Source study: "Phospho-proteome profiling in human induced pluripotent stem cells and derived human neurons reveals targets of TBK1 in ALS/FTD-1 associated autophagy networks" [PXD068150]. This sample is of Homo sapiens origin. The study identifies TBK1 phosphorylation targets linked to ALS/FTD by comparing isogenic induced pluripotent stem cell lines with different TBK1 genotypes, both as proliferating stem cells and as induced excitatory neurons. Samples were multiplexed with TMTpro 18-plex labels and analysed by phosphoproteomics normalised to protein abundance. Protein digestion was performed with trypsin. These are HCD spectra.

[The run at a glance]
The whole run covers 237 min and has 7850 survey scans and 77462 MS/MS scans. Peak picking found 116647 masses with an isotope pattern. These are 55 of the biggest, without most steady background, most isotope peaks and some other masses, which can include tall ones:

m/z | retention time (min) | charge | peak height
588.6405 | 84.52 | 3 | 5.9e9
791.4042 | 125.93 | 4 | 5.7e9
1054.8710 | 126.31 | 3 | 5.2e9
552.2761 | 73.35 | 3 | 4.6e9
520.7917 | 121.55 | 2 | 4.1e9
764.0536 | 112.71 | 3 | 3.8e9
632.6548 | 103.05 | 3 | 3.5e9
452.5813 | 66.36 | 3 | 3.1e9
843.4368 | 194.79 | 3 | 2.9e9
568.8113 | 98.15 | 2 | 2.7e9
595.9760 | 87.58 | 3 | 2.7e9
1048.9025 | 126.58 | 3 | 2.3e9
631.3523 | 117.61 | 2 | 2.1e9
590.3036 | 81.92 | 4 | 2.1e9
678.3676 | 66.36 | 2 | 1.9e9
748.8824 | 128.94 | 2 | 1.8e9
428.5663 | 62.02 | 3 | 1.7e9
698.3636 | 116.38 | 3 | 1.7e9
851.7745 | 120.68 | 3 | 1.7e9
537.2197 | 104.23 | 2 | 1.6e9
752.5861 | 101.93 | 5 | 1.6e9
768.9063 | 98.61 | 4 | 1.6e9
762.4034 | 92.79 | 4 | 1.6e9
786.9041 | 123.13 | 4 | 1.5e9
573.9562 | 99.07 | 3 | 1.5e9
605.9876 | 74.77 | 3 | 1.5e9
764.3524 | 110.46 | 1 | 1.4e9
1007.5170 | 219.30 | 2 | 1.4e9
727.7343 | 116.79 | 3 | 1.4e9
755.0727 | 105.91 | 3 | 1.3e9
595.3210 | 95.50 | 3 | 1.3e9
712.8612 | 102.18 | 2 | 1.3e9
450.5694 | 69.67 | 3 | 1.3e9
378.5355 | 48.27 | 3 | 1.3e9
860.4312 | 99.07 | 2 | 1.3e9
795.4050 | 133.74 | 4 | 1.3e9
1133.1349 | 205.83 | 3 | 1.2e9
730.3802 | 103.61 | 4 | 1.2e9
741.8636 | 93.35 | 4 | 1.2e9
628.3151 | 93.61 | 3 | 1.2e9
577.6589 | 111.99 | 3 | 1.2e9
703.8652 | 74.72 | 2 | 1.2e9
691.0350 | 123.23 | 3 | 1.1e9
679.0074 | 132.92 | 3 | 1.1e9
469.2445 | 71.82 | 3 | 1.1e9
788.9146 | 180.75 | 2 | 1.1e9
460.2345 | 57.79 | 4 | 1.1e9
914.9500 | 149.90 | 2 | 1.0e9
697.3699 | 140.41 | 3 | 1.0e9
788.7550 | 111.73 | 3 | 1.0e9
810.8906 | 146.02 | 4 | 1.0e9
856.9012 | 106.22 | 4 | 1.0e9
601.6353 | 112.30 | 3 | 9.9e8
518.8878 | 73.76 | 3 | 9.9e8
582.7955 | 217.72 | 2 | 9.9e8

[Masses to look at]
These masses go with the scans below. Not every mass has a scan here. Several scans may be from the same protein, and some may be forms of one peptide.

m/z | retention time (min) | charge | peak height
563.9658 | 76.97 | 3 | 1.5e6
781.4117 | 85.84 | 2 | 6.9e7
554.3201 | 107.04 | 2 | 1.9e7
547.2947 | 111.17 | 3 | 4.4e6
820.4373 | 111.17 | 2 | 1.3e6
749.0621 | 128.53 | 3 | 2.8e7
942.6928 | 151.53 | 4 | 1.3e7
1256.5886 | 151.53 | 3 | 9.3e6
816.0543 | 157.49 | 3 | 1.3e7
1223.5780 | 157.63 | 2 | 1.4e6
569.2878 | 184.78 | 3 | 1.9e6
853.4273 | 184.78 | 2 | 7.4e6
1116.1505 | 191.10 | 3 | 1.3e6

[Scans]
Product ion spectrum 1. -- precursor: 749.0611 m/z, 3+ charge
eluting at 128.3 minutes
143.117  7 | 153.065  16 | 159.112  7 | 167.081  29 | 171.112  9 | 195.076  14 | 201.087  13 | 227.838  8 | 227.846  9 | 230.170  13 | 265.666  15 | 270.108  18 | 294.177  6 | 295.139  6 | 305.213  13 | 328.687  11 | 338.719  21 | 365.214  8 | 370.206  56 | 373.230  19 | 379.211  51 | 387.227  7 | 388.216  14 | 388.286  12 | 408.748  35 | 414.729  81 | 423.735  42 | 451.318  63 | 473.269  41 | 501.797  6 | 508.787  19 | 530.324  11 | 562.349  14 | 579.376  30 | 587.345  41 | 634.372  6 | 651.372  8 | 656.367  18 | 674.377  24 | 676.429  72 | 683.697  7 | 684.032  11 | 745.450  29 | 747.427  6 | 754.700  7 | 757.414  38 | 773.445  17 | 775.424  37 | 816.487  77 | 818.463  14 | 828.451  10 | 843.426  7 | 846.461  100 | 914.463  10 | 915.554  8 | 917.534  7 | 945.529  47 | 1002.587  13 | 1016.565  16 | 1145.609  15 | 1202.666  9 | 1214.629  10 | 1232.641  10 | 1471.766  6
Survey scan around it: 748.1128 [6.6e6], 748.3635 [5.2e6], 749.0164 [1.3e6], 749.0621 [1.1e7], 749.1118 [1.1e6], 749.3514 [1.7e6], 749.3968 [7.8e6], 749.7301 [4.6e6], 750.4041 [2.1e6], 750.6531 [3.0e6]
Ion assignments: no ion series assigned
Leading candidate: not identified

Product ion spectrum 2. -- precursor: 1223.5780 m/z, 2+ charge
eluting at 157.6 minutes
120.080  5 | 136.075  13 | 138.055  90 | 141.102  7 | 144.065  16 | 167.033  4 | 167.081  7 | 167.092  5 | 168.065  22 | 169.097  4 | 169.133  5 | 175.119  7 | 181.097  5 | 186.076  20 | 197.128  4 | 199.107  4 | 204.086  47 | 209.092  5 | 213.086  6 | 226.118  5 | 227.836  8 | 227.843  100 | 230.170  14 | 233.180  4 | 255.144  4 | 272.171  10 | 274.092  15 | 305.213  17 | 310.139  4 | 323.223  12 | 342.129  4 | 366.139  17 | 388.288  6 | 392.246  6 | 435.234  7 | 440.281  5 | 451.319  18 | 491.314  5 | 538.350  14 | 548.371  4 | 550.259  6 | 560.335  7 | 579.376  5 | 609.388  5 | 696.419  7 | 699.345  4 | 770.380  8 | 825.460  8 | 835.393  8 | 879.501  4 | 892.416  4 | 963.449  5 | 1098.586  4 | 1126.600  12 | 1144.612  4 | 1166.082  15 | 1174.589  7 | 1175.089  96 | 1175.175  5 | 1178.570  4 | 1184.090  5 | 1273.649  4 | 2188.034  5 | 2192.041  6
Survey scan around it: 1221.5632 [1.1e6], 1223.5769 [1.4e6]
Ion assignments: 451.32 = y1 +K(+304.21); 538.35 = y2 +S; 609.39 = y3 +A; 696.42 = y4 +S; 825.46 = y5 +E; 392.25 = b1 +(+304.21)-S; 491.31 = b2 +V; 560.34 = b3-H3PO4; 835.39 = b5-H3PO4; 892.42 = b6-H3PO4; 963.45 = b7-H3PO4; 1174.59 = precursor-H3PO4(2+); 305.21 = intact tag
Leading candidate: (+304.21)-SVS(+79.97)C(+57.02)DGALSSC(+57.02)IESASK(+304.21) (prob. 0.90)

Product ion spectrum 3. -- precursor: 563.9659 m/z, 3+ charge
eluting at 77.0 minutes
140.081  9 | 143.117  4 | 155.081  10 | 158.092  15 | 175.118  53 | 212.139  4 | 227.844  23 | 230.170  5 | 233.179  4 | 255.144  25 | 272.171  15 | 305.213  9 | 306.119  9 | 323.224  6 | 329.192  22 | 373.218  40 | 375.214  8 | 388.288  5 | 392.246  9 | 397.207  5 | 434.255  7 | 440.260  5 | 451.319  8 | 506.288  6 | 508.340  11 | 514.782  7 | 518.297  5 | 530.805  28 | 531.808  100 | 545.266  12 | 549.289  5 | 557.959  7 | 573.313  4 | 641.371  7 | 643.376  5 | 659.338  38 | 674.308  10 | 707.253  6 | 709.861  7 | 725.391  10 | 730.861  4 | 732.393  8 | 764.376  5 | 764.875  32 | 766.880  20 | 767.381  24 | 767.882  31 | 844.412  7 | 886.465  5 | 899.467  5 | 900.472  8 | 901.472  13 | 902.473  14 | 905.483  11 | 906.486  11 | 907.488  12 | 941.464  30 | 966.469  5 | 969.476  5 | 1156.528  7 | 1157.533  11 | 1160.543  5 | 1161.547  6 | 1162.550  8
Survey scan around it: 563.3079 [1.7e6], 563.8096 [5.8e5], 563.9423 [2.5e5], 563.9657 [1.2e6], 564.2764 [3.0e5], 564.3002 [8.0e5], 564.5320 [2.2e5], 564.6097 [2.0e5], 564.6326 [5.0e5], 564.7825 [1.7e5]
Ion assignments: 175.12 = y1 +R; 272.17 = y2 +P; 373.22 = y3 +T; 545.27 = y5 +GD; 674.31 = y6 +E; 844.41 = y8 +GI; 941.46 = y9 +P; 549.29 = y10(2+) +R; 506.29 = b3 +(+304.21)-GSG; 375.21 = b5(2+) +SR; 573.31 = b9(2+); 659.34 = b11(2+) +GD; 709.86 = b12(2+) +T; 158.09 = y1-NH3; 255.14 = y2-NH3; 732.39 = b5-NH3; 886.47 = b7-NH3; 557.96 = precursor-H2O(3+); 397.21 = internal-PGIE; 305.21 = intact tag
Leading candidate: (+304.21)-GSGSRPGIEGDTPR (prob. 0.99)

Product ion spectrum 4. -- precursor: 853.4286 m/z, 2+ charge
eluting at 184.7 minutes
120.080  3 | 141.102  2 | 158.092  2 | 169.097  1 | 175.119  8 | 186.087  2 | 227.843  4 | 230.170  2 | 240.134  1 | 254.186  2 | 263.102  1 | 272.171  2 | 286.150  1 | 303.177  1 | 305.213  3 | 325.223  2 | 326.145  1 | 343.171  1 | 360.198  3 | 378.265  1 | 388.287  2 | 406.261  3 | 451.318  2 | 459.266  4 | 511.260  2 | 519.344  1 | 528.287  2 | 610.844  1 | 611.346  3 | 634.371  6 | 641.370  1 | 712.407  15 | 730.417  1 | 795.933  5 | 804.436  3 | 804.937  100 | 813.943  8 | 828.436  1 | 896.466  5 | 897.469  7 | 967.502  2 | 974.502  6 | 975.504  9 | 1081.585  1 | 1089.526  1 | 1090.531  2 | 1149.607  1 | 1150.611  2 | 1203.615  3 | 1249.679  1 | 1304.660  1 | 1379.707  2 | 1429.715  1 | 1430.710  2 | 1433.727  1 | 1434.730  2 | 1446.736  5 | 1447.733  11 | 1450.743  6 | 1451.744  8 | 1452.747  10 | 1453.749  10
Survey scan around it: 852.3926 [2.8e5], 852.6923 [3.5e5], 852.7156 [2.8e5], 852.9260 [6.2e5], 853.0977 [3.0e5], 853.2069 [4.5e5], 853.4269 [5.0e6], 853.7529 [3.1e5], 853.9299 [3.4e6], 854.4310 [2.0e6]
Ion assignments: 175.12 = y1 +R; 303.18 = y2 +Q; 360.20 = y3 +G; 459.27 = y4 +V; 406.26 = b1 +(+304.21)-T; 519.34 = b2 +L; 634.37 = b3 +D; 896.47 = b5 +FD; 967.50 = b6 +A; 158.09 = y1-NH3; 286.15 = y2-NH3; 343.17 = y3-NH3; 528.29 = y5-H3PO4; 641.37 = y6-H3PO4; 712.41 = y7-H3PO4; 974.50 = y9-H3PO4; 1089.53 = y10-H3PO4; 1149.61 = b8-H3PO4; 378.27 = a1; 804.44 = precursor-H3PO4(2+); 120.08 = imm. F; 305.21 = intact tag
Leading candidate: (+304.21)-TLDFDALS(+79.97)VGQR (prob. 0.99)

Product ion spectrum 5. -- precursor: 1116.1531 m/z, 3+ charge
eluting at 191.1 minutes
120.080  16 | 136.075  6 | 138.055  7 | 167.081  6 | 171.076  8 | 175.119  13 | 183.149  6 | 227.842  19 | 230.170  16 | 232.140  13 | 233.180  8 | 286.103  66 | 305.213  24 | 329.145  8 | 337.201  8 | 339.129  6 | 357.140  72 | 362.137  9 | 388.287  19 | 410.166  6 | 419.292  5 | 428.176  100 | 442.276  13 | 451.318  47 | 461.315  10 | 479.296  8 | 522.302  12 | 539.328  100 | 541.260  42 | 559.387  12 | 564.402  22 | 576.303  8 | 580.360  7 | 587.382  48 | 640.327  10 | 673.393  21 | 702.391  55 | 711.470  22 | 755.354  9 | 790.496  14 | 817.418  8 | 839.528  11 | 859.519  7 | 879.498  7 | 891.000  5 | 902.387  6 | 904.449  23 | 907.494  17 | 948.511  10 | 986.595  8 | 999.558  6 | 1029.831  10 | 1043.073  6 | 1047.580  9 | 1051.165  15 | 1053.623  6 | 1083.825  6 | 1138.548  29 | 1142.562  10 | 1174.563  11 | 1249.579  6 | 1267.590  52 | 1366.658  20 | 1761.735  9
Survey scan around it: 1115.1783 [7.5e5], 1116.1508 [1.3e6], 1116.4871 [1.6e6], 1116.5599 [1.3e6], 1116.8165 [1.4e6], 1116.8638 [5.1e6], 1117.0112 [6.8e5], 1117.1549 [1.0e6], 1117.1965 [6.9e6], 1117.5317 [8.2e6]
Ion assignments: 451.32 = y1 +K(+304.21); 564.40 = y2 +I; 711.47 = y3 +F; 839.53 = y4 +Q; 986.60 = y5 +F; 461.32 = b1 +(+304.21)-R; 673.39 = b3 +PD; 337.20 = b3(2+); 907.49 = b5 +YA; 879.50 = a5; 120.08 = imm. F; 136.08 = imm. Y; 305.21 = intact tag
Leading candidate: (+304.21)-RPDYAPM(+15.99)ES(+79.97)S(+79.97)DEEDEEFQFIK(+304.21) (prob. 0.85)

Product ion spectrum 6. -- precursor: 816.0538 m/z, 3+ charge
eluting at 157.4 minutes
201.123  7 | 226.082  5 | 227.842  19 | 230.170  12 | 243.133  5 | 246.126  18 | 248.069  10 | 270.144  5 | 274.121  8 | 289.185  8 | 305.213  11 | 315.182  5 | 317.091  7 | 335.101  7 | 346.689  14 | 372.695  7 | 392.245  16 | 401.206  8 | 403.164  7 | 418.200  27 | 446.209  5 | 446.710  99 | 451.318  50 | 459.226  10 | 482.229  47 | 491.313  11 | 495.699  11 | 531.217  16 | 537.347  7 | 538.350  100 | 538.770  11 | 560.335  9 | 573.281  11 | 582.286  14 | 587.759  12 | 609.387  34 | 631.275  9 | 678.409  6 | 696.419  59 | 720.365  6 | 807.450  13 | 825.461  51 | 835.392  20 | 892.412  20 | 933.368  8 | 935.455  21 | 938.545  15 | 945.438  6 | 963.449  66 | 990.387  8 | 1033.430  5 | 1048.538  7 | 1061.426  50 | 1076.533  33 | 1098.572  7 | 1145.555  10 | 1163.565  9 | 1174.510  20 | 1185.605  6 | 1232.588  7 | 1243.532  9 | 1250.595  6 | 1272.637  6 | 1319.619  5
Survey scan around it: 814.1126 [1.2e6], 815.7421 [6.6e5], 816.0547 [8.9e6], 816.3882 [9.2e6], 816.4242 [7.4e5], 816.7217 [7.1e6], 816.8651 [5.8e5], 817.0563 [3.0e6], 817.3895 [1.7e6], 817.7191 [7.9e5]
Same neutral mass as scan 2, at another charge and at about the same time. Recurring here: scan 2's b1, b2, y1, y2, y3, y4 and y5.
Ion assignments: 451.32 = y1 +K(+304.21); 538.35 = y2 +S; 609.39 = y3 +A; 696.42 = y4 +S; 825.46 = y5 +E; 938.55 = y6 +I; 1098.57 = y7 +C(+57.02); 1185.61 = y8 +S; 1272.64 = y9 +S; 392.25 = b1 +(+304.21)-S; 491.31 = b2 +V; 933.37 = b5 +S(+79.97)C(+57.02)D; 990.39 = b6 +G; 1061.43 = b7 +A; 1174.51 = b8 +L; 678.41 = y4-H2O; 807.45 = y5-H2O; 560.34 = b3-H3PO4; 720.37 = b4-H3PO4; 835.39 = b5-H3PO4; 892.41 = b6-H3PO4; 963.45 = b7-H3PO4; 1076.53 = b8-H3PO4; 1163.57 = b9-H3PO4; 1243.53 = b9-H2O; 1250.60 = b10-H3PO4; 1033.43 = a7; 201.12 = internal-LS; 243.13 = internal-IE; 246.13 = internal-C(+57.02)I-CO; 248.07 = internal-SC(+57.02); 274.12 = internal-C(+57.02)I; 317.09 = internal-SSC(+57.02)-H2O; 335.10 = internal-SSC(+57.02); 403.16 = internal-C(+57.02)IE; 305.21 = intact tag
Leading candidate: (+304.21)-SVS(+79.97)C(+57.02)DGALSSC(+57.02)IESASK(+304.21) (prob. 0.99)

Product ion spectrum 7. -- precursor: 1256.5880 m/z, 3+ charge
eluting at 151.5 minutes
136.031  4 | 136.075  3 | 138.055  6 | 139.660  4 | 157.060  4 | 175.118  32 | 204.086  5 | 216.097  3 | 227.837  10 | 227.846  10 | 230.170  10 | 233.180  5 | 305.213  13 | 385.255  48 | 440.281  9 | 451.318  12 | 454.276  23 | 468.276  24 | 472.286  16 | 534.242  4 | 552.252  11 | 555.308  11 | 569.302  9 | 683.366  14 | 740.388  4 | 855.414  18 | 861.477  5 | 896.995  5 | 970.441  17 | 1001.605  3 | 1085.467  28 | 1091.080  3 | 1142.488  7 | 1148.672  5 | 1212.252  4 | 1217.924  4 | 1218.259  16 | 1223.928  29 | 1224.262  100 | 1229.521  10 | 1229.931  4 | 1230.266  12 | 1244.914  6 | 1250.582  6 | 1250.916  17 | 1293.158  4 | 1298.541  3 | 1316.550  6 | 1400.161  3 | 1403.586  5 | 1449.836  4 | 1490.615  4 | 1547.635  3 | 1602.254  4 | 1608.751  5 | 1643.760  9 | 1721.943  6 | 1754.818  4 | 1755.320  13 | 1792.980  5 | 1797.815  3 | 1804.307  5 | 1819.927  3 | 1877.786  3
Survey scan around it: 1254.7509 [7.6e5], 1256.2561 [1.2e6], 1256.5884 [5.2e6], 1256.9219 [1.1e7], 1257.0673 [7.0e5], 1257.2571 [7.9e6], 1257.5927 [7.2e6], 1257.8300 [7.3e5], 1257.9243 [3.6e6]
Ion assignments: 175.12 = y1 +R; 385.26 = y3 +PL; 552.25 = y4 +S(+79.97); 1819.93 = y13; 468.28 = b1 +(+304.21)-Y; 555.31 = b2 +S; 683.37 = b3 +Q; 740.39 = b4 +G; 855.41 = b5 +D; 970.44 = b6 +D; 1085.47 = b7 +D; 1142.49 = b8 +G; 1229.52 = b9 +S; 1316.55 = b10 +S; 1403.59 = b11 +S; 1490.62 = b12 +S; 1547.64 = b13 +G; 1877.79 = b17; 1608.75 = b27(2+); 454.28 = y4-H3PO4; 534.24 = y4-H2O; 569.30 = y5-H3PO4; 1001.61 = y6-H3PO4; 1148.67 = y7-H3PO4; 1449.84 = y10-H3PO4; 1721.94 = y13-H3PO4; 861.48 = y13-H3PO4(2+); 1792.98 = y14-H3PO4; 897.00 = y14-H3PO4(2+); 1293.16 = y24-H3PO4(2+); 1298.54 = b10-H2O; 440.28 = a1; 1223.93 = precursor-H3PO4(3+); 1250.58 = precursor-H2O(3+); 1250.92 = precursor-NH3(3+); 216.10 = internal-SQ; 136.08 = imm. Y; 305.21 = intact tag; 1224.26 = precursor-H3PO4(3+)+i
Leading candidate: (+304.21)-YSQGDDDGSSSSGGSSVAGSQSTLFK(+304.21)DS(+79.97)PLR (prob. 0.99)

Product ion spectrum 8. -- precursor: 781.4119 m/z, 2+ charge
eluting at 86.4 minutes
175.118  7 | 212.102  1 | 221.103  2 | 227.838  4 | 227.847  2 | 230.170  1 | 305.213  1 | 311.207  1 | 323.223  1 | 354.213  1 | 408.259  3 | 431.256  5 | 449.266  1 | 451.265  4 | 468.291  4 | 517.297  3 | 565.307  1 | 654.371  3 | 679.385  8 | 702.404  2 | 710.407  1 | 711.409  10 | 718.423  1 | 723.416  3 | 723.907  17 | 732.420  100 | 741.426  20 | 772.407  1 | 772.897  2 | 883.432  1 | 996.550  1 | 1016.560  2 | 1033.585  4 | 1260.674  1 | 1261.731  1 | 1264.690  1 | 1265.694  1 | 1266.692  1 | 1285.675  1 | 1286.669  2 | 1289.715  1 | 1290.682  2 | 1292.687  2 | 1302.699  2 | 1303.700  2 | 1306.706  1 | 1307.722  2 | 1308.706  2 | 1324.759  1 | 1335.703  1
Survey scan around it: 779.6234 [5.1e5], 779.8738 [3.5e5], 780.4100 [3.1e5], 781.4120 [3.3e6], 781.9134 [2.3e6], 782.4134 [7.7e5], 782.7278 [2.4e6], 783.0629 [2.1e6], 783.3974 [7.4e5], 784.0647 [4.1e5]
Ion assignments: 175.12 = y1 +R; 468.29 = y4 +PPV; 679.39 = y6 +PN; 1033.59 = y9 +PTR; 517.30 = y9(2+); 883.43 = b5; 354.21 = y3-NH3; 451.27 = y4-NH3; 565.31 = y5-NH3; 1016.56 = y9-NH3; 431.26 = b2-H3PO4; 996.55 = b7-H3PO4; 1289.72 = b10-H3PO4; 732.42 = precursor-H3PO4(2+); 772.41 = precursor-H2O(2+); 772.90 = precursor-NH3(2+); 212.10 = internal-PN; 305.21 = intact tag
Leading candidate: (+304.21)-GS(+79.97)PTRPNPPVR (prob. 0.90)

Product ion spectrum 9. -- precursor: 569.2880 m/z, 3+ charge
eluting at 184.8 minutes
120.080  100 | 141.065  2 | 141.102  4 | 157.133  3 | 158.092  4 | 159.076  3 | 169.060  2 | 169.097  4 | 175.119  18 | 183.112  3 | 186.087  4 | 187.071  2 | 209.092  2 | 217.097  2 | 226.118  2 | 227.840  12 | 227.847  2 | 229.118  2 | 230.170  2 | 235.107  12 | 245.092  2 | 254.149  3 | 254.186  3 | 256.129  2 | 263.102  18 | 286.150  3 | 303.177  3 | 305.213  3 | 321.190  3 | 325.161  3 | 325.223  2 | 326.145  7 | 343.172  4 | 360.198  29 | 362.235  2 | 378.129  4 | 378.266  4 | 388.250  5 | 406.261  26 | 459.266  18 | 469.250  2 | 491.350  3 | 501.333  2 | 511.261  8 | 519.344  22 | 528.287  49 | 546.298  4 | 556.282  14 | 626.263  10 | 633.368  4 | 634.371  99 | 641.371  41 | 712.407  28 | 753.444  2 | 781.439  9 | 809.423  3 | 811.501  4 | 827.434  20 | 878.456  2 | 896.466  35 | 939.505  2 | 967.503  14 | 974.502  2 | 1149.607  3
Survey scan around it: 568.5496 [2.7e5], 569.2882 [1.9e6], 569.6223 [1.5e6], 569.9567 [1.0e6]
The same neutral mass as scan 4, at another charge and at about the same time. Shared peaks include that scan's b2, b3, b5, b6, y1, y2, y3 and y4.
Ion assignments: 175.12 = y1 +R; 303.18 = y2 +Q; 360.20 = y3 +G; 459.27 = y4 +V; 626.26 = y5 +S(+79.97); 406.26 = b1 +(+304.21)-T; 519.34 = b2 +L; 634.37 = b3 +D; 781.44 = b4 +F; 896.47 = b5 +D; 967.50 = b6 +A; 158.09 = y1-NH3; 286.15 = y2-NH3; 343.17 = y3-NH3; 528.29 = y5-H3PO4; 641.37 = y6-H3PO4; 321.19 = y6-H3PO4(2+); 712.41 = y7-H3PO4; 827.43 = y8-H3PO4; 974.50 = y9-H3PO4; 501.33 = b2-H2O; 878.46 = b5-H2O; 1149.61 = b8-H3PO4; 378.27 = a1; 491.35 = a2; 753.44 = a4; 939.51 = a6; 159.08 = internal-DA-CO; 186.09 = internal-GQ; 187.07 = internal-DA; 229.12 = internal-LD; 235.11 = internal-DF-CO; 263.10 = internal-DF; 378.13 = internal-DFD; 120.08 = imm. F; 305.21 = intact tag
Leading candidate: (+304.21)-TLDFDALS(+79.97)VGQR (prob. 0.99)

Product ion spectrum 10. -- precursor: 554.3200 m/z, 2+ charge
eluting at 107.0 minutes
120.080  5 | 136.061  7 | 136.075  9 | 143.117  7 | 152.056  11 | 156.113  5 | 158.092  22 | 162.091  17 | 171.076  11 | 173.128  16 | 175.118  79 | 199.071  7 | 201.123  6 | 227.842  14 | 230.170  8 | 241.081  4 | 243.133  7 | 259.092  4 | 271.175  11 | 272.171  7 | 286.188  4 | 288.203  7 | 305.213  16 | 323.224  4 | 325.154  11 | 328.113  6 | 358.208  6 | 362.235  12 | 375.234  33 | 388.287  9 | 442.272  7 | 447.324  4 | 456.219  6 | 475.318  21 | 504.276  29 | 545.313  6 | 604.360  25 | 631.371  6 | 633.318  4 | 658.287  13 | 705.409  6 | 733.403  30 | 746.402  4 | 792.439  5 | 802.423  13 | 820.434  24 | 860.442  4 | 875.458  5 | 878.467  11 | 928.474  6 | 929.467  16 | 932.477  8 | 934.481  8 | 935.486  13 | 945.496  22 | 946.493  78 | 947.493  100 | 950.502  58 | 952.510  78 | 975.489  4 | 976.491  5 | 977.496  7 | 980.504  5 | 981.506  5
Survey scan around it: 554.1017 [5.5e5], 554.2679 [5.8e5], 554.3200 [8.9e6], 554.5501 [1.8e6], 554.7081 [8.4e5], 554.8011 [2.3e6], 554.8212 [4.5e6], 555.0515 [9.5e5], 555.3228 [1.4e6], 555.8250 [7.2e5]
Ion assignments: 175.12 = y1 +R; 288.20 = y2 +L; 375.23 = y3 +S; 504.28 = y4 +E; 633.32 = y5 +E; 746.40 = y6 +I; 362.24 = b1 +(+304.21)-G; 475.32 = b2 +I; 604.36 = b3 +E; 733.40 = b4 +E; 820.43 = b5 +S; 158.09 = y1-NH3; 271.18 = y2-NH3; 358.21 = y3-NH3; 802.42 = b5-H2O; 447.32 = a2; 705.41 = a4; 792.44 = a5; 545.31 = precursor-H2O(2+); 305.21 = intact tag
Leading candidate: (+304.21)-GIEESLR (prob. 0.99)

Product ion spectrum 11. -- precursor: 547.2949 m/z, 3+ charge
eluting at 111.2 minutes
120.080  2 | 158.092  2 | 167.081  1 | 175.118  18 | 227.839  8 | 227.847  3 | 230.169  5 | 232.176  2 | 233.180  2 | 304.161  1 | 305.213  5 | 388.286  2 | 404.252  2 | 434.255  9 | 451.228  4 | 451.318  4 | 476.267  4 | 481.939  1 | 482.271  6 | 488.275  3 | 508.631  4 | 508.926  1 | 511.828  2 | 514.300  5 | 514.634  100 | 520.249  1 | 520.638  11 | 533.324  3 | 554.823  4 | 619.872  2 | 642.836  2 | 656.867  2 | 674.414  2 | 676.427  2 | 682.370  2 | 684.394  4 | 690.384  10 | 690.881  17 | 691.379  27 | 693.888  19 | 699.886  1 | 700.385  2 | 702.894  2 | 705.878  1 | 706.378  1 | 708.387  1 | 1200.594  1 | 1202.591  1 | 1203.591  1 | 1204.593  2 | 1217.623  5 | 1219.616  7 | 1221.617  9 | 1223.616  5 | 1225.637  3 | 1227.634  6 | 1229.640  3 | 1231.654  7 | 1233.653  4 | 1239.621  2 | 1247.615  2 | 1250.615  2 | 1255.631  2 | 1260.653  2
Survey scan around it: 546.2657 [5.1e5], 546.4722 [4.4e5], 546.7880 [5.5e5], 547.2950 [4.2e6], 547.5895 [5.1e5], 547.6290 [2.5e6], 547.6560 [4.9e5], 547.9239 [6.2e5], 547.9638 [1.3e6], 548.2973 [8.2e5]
Ion assignments: 175.12 = y1 +R; 304.16 = y2 +E; 451.23 = y3 +F; 434.26 = b1 +(+304.21)-E; 533.32 = b2 +V; 511.83 = b4(2+) +GK(+304.21); 158.09 = y1-NH3; 520.25 = y4-H3PO4; 554.82 = y7-H3PO4(2+); 619.87 = b6-H3PO4(2+); 684.39 = b7-H3PO4(2+); 514.63 = precursor-H3PO4(3+); 120.08 = imm. F; 305.21 = intact tag
Leading candidate: (+304.21)-EVGK(+304.21)S(+79.97)FER (prob. 0.99)

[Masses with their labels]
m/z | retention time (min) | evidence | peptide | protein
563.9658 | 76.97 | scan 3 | (+304.21)-GSGSRPGIEGDTPR | DPYSL3
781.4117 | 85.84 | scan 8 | (+304.21)-GS(+79.97)PTRPNPPVR | DPYSL3 (or a close relative)
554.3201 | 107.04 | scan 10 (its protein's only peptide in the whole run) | (+304.21)-GIEESLR | HADH (rests on one peptide)
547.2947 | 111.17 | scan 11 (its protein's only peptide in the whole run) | (+304.21)-EVGK(+304.21)S(+79.97)FER | SMG5 (rests on one peptide)
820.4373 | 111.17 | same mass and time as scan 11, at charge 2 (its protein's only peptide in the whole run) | (+304.21)-EVGK(+304.21)S(+79.97)FER | SMG5 (rests on one peptide)
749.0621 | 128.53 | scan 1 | unknown | -
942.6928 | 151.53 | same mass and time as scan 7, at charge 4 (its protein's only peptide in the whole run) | (+304.21)-YSQGDDDGSSSSGGSSVAGSQSTLFK(+304.21)DS(+79.97)PLR | SUN2 (rests on one peptide)
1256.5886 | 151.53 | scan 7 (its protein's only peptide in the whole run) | (+304.21)-YSQGDDDGSSSSGGSSVAGSQSTLFK(+304.21)DS(+79.97)PLR | SUN2 (rests on one peptide)
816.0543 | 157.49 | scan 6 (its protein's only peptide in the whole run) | (+304.21)-SVS(+79.97)C(+57.02)DGALSSC(+57.02)IESASK(+304.21) | ARHGAP11A (rests on one peptide)
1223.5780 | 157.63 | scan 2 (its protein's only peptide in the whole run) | (+304.21)-SVS(+79.97)C(+57.02)DGALSSC(+57.02)IESASK(+304.21) | ARHGAP11A (rests on one peptide)
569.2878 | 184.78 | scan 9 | (+304.21)-TLDFDALS(+79.97)VGQR | DPYSL3
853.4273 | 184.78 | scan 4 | (+304.21)-TLDFDALS(+79.97)VGQR | DPYSL3
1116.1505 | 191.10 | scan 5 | (+304.21)-RPDYAPM(+15.99)ES(+79.97)S(+79.97)DEEDEEFQFIK(+304.21) | MFAP1

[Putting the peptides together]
- Scans 3, 4, 8 and 9: 3 peptides of Isoform LCRMP-4 of Dihydropyrimidinase-related protein 3 (DPYSL3, Q14195-2). These scans cover residues 49-60, 74-87 and 635-645 of its 684 residues. 1 of the peptides could also come from a close relative.